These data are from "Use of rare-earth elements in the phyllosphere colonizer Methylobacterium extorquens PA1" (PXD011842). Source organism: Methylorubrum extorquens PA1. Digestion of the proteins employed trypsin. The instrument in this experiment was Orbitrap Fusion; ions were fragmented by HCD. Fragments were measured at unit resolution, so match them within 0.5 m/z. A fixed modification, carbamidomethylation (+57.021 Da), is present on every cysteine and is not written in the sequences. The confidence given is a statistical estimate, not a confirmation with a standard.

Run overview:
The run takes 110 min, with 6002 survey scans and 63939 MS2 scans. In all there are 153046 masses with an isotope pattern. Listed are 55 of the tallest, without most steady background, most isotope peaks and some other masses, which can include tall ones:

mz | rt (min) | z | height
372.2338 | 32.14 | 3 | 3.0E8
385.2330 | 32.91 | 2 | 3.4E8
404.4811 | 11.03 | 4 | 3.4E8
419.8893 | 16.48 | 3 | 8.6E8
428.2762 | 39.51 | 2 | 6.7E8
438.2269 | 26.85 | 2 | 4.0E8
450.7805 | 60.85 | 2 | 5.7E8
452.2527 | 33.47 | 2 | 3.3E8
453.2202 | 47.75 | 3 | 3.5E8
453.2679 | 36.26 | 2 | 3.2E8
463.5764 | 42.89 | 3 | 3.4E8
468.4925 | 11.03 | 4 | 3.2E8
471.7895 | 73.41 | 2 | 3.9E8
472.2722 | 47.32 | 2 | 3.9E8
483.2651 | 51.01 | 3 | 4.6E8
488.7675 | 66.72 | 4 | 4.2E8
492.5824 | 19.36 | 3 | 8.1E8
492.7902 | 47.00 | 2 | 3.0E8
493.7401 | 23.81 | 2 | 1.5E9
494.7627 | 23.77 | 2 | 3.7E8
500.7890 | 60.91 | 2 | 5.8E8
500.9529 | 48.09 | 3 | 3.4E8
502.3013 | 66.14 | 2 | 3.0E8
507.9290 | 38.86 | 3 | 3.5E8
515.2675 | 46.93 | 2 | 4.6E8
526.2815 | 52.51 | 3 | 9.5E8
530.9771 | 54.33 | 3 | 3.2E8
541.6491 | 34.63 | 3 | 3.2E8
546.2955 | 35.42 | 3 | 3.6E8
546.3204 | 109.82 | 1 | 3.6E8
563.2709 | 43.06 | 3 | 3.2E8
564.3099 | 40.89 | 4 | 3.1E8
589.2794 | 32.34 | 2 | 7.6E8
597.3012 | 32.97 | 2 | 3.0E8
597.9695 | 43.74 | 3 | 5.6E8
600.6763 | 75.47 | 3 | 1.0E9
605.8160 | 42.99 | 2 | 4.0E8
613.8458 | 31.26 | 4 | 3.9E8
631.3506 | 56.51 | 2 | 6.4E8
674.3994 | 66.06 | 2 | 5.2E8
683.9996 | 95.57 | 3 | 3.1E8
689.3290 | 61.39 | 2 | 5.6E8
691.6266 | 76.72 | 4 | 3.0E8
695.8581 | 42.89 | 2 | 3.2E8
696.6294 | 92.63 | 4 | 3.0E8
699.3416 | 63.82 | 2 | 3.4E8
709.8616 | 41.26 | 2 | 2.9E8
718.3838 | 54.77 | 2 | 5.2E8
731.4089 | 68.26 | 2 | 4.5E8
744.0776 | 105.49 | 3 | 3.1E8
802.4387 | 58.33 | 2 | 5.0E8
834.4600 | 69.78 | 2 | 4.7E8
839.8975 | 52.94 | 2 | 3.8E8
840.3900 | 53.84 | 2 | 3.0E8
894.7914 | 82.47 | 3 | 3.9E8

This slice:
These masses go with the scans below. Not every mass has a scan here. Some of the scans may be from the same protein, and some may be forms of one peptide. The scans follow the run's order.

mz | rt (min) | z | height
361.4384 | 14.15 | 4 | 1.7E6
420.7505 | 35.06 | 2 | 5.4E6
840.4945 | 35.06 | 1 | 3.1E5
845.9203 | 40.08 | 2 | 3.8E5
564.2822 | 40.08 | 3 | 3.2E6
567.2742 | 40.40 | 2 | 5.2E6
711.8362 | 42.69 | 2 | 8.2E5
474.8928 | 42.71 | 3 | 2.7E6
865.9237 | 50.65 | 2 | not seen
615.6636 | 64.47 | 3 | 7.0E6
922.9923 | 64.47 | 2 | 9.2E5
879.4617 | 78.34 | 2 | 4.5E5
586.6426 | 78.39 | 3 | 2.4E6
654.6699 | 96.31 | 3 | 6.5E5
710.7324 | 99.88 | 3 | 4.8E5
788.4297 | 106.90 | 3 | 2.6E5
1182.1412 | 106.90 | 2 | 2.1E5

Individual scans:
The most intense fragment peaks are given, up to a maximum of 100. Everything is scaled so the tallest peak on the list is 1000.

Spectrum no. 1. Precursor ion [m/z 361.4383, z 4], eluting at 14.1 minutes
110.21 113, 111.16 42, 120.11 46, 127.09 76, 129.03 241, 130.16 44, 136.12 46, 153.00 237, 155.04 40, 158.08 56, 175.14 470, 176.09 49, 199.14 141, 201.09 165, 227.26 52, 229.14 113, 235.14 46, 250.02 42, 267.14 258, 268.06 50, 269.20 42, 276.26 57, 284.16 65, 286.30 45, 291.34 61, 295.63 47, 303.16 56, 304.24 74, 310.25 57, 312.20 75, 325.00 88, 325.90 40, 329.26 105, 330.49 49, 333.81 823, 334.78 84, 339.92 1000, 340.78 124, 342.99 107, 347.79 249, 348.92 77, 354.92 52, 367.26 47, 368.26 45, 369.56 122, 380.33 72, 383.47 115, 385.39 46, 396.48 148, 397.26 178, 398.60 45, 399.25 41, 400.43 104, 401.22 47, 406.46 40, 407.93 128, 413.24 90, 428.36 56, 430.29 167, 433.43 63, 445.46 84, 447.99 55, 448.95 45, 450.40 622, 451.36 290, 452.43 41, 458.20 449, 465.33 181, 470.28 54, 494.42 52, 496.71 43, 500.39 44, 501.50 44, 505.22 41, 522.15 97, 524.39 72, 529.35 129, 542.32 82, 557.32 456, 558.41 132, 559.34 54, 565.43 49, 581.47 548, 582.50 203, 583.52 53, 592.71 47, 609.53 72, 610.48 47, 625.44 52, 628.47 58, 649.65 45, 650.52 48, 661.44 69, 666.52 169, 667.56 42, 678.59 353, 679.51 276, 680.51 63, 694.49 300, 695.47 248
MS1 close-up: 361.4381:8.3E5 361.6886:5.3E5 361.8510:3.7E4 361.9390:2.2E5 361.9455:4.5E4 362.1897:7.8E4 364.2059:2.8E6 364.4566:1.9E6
Explained peaks:
175.14  y1
450.40  y3
581.47  y4
678.59  y5
339.92  y5++
458.20  y11+++
129.03  b2
400.43  b4
628.47  b6
383.47  b7++
110.21  immonium H
120.11  immonium F
582.50  y4 13C
Possible sequences:
1. AGDRVEHPMFKR, probability 99%

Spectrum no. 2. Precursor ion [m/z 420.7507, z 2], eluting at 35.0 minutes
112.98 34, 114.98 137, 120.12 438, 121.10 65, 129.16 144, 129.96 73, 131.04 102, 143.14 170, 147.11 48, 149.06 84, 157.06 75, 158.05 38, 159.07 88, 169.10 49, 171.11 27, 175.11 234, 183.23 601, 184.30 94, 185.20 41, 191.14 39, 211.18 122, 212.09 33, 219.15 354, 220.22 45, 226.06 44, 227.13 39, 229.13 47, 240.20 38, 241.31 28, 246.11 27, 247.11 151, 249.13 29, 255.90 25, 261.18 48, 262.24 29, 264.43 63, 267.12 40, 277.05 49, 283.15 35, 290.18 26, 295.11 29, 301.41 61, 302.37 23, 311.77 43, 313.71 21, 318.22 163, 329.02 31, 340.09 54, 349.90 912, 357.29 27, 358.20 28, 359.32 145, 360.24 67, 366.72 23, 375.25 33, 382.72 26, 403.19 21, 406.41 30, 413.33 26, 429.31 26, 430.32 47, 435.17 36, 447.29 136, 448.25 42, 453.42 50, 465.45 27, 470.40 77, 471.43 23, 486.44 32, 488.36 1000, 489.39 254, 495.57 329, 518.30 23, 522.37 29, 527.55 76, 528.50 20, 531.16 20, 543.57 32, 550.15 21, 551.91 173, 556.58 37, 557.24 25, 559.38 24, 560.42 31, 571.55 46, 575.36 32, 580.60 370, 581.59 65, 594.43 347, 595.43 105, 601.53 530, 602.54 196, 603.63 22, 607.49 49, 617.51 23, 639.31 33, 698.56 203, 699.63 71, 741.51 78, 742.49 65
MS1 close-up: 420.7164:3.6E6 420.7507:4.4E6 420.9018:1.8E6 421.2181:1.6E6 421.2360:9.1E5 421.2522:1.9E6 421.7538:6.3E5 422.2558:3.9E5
Explained peaks:
175.11  y1
359.32  y3
488.36  y4
601.53  y5
698.56  y6
349.90  y6++
143.14  b2
240.20  b3
595.43  b6
489.39  y4 13C
602.54  y5 13C
699.63  y6 13C
Possible sequences:
1. AAPIEIAR, probability 99%

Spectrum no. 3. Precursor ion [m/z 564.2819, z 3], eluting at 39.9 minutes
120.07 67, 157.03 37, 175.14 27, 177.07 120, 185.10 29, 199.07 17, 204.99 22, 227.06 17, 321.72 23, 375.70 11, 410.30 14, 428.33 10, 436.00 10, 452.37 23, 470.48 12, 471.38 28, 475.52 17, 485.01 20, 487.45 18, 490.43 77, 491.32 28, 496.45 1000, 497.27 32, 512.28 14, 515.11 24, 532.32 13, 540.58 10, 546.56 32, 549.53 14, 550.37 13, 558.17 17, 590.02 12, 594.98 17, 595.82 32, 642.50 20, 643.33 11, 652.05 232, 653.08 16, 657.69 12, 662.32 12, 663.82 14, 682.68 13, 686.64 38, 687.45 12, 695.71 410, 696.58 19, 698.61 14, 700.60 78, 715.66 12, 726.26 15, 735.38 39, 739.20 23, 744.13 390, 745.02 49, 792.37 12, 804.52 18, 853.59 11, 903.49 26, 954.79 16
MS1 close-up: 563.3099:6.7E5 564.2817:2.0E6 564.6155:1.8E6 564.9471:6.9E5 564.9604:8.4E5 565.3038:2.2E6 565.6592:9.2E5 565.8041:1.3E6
Explained peaks:
175.14  y1
321.72  y5++
471.38  y8++
515.11  y9++
695.71  y12++
744.13  y13++
496.45  y13+++
204.99  b2
157.03  y1-H2O
177.07  a2
652.05  y11++ or b12++
120.07  immonium F
Possible sequences:
1. GFPSNCSAVERPLTR, probability 99%

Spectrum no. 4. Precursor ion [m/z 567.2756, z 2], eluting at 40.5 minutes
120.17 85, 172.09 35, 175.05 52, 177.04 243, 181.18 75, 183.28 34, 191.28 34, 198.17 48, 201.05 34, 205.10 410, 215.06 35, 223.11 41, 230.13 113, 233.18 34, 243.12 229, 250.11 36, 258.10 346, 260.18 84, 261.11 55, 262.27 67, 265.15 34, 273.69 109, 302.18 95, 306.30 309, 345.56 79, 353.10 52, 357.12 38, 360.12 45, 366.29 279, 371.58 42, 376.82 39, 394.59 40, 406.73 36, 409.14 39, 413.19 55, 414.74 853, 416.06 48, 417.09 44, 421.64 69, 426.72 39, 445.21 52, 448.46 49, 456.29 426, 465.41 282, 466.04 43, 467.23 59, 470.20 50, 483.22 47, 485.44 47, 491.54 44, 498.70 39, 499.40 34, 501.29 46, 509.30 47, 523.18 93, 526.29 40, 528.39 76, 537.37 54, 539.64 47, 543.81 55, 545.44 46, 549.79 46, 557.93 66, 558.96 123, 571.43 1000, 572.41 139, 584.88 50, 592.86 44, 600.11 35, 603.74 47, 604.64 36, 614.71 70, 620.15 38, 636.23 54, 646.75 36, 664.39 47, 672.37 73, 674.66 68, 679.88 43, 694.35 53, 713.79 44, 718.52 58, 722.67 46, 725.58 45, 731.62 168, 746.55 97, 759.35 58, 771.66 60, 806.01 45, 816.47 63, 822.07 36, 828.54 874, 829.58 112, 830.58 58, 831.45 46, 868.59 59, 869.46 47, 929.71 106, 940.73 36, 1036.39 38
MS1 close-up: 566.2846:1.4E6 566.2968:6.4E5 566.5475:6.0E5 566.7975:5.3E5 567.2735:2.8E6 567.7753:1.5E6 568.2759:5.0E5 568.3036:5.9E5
Explained peaks:
571.43  y5
731.62  y6
366.29  y6++
828.54  y7
414.74  y7++
929.71  y8
465.41  y8++
205.10  b2
306.30  b3
545.44  b5-H2O
177.04  a2
120.17  immonium F
572.41  y5 13C
829.58  y7 13C
Possible sequences:
1. GFTPCPEVAR, probability 95%

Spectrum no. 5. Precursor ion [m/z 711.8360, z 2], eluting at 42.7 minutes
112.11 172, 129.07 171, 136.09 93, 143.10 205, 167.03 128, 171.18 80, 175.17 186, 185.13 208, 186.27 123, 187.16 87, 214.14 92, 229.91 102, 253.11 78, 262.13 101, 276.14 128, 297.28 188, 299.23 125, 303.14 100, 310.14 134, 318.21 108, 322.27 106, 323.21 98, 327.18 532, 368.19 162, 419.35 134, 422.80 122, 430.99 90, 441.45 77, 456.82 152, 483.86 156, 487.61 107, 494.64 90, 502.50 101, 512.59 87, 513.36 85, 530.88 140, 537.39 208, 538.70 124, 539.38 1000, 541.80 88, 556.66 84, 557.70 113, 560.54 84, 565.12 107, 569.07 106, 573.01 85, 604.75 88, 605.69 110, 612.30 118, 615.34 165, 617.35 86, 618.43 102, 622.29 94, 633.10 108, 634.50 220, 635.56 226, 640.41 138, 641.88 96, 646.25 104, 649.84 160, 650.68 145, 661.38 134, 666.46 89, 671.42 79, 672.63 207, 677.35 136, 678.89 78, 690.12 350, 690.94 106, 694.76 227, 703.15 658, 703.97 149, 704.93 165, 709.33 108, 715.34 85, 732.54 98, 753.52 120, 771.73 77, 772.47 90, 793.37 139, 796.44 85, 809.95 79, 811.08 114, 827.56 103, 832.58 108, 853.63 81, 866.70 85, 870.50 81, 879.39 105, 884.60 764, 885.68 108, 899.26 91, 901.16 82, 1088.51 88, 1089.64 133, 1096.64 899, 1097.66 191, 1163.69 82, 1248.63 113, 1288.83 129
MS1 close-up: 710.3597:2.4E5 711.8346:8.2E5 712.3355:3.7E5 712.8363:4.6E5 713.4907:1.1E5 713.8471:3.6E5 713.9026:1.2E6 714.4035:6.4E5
Explained peaks:
175.17  y1
622.29  y5
753.52  y6
884.60  y7
1096.64  y9
171.18  b2
327.18  b3
539.38  b5
1088.51  b10
1248.63  b11
318.21  y2-NH3
310.14  b3-NH3
870.50  b8-H2O
143.10  a2
299.23  a3
703.15  precursor-H2O++
885.68  y7 13C
1097.66  y9 13C
Possible sequences:
1. GLRPDMMSVTCR, probability 99%

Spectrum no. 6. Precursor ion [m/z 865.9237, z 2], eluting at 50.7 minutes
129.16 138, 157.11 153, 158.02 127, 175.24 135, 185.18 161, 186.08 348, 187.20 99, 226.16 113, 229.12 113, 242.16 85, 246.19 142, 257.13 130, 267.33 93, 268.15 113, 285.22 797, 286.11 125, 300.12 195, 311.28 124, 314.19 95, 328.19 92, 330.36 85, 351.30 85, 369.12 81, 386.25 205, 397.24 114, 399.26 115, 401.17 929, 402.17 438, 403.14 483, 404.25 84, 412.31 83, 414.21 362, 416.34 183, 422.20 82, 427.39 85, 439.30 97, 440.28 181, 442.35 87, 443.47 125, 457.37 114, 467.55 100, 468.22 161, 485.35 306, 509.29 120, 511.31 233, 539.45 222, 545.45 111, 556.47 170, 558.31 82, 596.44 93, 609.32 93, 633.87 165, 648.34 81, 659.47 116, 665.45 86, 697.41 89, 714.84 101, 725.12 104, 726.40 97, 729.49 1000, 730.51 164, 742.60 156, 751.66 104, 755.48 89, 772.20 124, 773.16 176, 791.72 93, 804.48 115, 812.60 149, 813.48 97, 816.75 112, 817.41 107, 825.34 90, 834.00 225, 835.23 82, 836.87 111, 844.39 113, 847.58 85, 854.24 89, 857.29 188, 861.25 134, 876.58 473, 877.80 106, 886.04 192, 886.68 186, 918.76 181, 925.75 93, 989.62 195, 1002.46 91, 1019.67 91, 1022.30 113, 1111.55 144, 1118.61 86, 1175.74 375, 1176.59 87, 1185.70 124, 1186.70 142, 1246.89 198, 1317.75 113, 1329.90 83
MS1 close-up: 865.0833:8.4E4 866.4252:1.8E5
Explained peaks:
175.24  y1
246.19  y2
416.34  y4
545.45  y5
729.49  y7
876.58  y8
989.62  y9
1118.61  y10
1175.74  y11
1246.89  y12
1317.75  y13
659.47  y13++
186.08  b2
285.22  b3
414.21  b4
485.35  b5
556.47  b6
742.60  b8
1002.46  b10
1186.70  b12
157.11  y1-H2O
267.33  b3-H2O
268.15  b3-NH3
397.24  b4-NH3
468.22  b5-NH3
539.45  b6-NH3
596.44  b7-NH3
257.13  a3
386.25  a4
457.37  a5
857.29  precursor-H2O++
730.51  y7 13C
1176.59  y11 13C
Possible sequences:
1. NAVEAAGEIM[Oxidation]PSEGLAR, probability 99%

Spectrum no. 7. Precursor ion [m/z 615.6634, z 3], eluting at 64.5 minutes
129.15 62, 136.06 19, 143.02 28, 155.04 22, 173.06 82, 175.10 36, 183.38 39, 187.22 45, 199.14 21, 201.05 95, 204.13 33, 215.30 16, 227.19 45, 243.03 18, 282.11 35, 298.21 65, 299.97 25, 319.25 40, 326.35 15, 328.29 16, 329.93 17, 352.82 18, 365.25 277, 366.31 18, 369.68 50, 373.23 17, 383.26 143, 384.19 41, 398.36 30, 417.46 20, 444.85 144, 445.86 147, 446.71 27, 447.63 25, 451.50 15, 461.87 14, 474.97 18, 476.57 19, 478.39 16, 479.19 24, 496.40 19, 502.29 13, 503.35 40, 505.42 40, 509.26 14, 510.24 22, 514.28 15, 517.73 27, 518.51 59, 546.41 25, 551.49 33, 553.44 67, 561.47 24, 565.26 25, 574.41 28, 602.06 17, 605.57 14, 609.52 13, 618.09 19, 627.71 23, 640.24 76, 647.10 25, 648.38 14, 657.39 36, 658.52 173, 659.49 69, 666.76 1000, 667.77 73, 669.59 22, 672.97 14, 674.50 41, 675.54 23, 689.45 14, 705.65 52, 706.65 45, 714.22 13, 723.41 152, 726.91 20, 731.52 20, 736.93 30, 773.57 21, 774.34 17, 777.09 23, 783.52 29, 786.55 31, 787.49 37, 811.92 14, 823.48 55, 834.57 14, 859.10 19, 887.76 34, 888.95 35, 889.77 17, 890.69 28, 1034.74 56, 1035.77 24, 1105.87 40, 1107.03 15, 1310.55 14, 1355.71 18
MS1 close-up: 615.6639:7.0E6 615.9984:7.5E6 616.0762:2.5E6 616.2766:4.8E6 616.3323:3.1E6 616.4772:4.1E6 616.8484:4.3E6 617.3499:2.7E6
Explained peaks:
175.10  y1
561.47  y5
658.52  y6
786.55  y7
1034.74  y9
553.44  y10++
666.76  y12++
773.57  y14++
201.05  b2
282.11  b3-H2O
383.26  b4-H2O
173.06  a2
384.19  b4-H2O 13C
659.49  y6 13C
1035.77  y9 13C
Possible sequences:
1. EAVTIPEAFTKPDASLR, probability 99%

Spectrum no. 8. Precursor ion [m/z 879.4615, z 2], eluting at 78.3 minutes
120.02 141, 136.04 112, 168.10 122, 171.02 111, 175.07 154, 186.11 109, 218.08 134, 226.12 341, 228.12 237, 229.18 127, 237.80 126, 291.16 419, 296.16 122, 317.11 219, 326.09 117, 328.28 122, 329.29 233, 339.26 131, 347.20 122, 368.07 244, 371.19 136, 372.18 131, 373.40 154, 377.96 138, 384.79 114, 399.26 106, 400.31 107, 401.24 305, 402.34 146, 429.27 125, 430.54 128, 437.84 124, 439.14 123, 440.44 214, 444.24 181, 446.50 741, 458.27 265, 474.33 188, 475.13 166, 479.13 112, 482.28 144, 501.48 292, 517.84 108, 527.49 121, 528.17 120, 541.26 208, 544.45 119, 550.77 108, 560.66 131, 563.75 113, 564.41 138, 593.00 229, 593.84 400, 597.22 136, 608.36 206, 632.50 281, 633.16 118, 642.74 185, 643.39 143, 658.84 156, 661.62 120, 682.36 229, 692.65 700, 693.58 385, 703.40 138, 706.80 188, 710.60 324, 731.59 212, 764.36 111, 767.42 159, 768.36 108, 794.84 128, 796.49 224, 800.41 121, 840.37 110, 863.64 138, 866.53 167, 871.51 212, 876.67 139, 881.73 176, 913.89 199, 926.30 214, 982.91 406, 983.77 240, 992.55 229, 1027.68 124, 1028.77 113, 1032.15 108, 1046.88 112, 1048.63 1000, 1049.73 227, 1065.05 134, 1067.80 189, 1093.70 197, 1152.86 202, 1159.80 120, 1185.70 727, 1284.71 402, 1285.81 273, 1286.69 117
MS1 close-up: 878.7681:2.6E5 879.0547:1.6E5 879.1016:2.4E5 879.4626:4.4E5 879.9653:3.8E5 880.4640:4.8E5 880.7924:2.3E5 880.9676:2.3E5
Explained peaks:
175.07  y1
1048.63  y8
1185.70  y9
1284.71  y10
171.02  b2
228.12  b3
474.33  b5
710.60  b7
767.42  b8
692.65  y11++ or y5
120.02  immonium F
136.04  immonium Y
1049.73  y8 13C
1285.81  y10 13C
Possible sequences:
1. GLGFVVHGLWPQYER, probability 99%

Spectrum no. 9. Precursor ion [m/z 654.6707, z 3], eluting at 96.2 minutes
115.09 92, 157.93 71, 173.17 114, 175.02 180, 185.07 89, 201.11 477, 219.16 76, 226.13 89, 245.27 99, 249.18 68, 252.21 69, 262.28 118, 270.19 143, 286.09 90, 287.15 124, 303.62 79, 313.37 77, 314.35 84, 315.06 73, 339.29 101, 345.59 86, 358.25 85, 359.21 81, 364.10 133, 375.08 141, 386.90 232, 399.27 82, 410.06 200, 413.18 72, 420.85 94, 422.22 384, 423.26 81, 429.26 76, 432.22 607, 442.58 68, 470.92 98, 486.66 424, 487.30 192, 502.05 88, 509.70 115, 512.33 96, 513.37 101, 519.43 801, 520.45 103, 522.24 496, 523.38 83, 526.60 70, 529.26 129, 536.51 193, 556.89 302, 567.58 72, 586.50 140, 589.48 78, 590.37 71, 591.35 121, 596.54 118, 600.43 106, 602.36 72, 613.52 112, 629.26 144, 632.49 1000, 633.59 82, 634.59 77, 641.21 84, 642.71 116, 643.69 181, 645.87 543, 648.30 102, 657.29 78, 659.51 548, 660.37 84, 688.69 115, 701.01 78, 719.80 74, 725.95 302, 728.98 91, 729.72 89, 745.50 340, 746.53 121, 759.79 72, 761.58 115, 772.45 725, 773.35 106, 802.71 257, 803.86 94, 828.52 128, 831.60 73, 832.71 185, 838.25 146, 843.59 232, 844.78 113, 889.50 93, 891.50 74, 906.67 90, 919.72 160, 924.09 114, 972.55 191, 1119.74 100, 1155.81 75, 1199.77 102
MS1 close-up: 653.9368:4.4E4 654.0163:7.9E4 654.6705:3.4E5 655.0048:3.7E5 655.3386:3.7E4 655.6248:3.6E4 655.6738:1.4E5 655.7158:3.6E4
Explained peaks:
262.28  y2
432.22  y4
519.43  y5
632.49  y6
745.50  y7
832.71  y8
919.72  y9
1119.74  y11
659.51  b6
772.45  b7
386.90  b7++
843.59  b8
422.22  b8++
972.55  b9
486.66  b9++
522.24  b10++
245.27  y2-NH3
556.89  b11-H2O++
358.25  a3 or y3-NH3
520.45  y5 13C
633.59  y6 13C
660.37  b6 13C
746.53  y7 13C
773.35  b7 13C
844.78  b8 13C
Possible sequences:
1. HTFDSALAEASSLLSGISR, probability 99%

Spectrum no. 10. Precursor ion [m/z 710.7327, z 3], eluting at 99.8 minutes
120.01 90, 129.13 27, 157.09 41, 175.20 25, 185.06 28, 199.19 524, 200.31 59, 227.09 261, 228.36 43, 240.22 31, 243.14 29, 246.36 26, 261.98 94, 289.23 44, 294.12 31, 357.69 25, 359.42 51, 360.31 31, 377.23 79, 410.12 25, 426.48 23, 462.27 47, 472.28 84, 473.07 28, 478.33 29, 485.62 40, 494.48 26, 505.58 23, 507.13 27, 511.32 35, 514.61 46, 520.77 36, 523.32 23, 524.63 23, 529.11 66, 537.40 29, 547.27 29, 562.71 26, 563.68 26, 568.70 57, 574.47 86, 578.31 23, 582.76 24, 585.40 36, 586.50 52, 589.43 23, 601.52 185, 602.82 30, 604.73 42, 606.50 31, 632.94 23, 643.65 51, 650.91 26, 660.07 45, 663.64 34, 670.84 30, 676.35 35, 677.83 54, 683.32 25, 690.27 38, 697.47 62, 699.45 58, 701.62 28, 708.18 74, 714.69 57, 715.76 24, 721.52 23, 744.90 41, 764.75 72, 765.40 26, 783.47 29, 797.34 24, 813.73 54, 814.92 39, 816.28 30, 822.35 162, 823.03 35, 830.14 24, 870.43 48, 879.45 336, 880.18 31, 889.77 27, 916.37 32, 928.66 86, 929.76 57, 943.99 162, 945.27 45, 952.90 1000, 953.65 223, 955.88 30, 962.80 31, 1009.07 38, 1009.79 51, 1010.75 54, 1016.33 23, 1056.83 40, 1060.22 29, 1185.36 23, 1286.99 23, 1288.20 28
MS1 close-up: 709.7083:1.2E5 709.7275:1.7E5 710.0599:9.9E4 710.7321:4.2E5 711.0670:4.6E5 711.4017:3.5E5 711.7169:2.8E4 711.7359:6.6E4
Explained peaks:
175.20  y1
246.36  y2
359.42  y3
472.28  y4
601.52  y5
714.69  y6
928.66  y8
1056.83  y9
822.35  y14++
879.45  y15++
952.90  y16++
227.09  b2
199.19  a2
943.99  y16-H2O++ or y16-NH3++
120.01  immonium F
715.76  y6 13C
929.76  y8 13C
Possible sequences:
1. LLFNDLETQKDVIELLAR, probability 99%

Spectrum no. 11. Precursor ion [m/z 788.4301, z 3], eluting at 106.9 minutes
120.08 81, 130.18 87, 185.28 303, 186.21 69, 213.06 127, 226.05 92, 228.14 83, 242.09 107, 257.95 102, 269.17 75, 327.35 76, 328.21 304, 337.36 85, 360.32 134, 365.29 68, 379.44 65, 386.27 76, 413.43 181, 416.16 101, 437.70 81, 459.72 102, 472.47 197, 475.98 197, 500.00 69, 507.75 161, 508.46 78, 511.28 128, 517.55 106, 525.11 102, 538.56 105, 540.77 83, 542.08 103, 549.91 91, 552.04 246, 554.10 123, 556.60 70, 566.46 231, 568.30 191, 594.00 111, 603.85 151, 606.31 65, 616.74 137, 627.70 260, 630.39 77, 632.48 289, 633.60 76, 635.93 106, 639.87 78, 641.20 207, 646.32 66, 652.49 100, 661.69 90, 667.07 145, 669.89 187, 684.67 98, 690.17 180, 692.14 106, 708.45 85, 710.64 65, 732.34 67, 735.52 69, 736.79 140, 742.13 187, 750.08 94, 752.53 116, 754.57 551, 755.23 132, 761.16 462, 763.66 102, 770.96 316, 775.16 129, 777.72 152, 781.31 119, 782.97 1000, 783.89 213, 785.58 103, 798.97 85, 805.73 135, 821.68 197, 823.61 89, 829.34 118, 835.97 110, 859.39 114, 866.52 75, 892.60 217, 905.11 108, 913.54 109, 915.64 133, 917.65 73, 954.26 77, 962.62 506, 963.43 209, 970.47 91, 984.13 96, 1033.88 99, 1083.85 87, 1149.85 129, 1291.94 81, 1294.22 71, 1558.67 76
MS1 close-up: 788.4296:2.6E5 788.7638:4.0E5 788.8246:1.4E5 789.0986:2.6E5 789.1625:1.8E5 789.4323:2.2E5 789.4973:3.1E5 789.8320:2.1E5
Explained peaks:
360.32  y3
821.68  y7
892.60  y8
1149.85  y10
1558.67  y15
913.54  y18++
328.21  b3
538.56  b5
805.73  b8
736.79  b15++
770.96  y15-H2O++
185.28  a2
120.08  immonium F
Possible sequences:
1. LVDLPPGLPAGALQEASNFLNAR, probability 99%

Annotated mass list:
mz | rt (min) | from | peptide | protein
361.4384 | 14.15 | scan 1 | AGDRVEHPMFKR | DUF192 domain-containing protein (A0A2N9APS6)
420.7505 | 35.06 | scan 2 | AAPIEIAR | Ribonuclease T (A0A1S1PAG2)
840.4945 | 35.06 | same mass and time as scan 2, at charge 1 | AAPIEIAR | Ribonuclease T (A0A1S1PAG2)
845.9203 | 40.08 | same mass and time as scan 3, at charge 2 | GFPSNCSAVERPLTR | Ribonuclease T (A0A1S1PAG2)
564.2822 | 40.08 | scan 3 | GFPSNCSAVERPLTR | Ribonuclease T (A0A1S1PAG2)
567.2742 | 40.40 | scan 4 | GFTPCPEVAR | Ribonuclease T (A0A1S1PAG2)
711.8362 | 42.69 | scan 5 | GLRPDMMSVTCR | Ribonuclease T (A0A1S1PAG2)
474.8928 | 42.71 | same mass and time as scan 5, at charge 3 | GLRPDMMSVTCR | Ribonuclease T (A0A1S1PAG2)
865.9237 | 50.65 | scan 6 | NAVEAAGEIM[Oxidation]PSEGLAR | Ribonuclease T (A0A1S1PAG2)
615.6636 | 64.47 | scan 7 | EAVTIPEAFTKPDASLR | Ribonuclease T (A0A1S1PAG2)
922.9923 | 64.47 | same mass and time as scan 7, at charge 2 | EAVTIPEAFTKPDASLR | Ribonuclease T (A0A1S1PAG2)
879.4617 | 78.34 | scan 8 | GLGFVVHGLWPQYER | Ribonuclease T (A0A1S1PAG2)
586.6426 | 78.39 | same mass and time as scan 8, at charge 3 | GLGFVVHGLWPQYER | Ribonuclease T (A0A1S1PAG2)
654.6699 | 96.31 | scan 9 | HTFDSALAEASSLLSGISR | hrcA
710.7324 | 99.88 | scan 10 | LLFNDLETQKDVIELLAR | hrcA
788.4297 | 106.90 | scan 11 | LVDLPPGLPAGALQEASNFLNAR | hrcA
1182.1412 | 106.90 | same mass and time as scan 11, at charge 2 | LVDLPPGLPAGALQEASNFLNAR | hrcA

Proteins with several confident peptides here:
- Scans 2, 3, 4, 5, 6, 7 and 8: 7 peptides of Ribonuclease T (BK022_08900, A0A1S1PAG2, Methylorubrum extorquens). These scans cover residues 69-115, 141-165, 173-184 and 201-210 of its 224 residues.
- Scans 9, 10 and 11: 3 peptides of Heat-inducible transcription repressor HrcA (hrcA, A0A2N9AZ79, Methylorubrum extorquens). These scans cover residues 124-142, 184-206 and 277-294 of its 367 residues.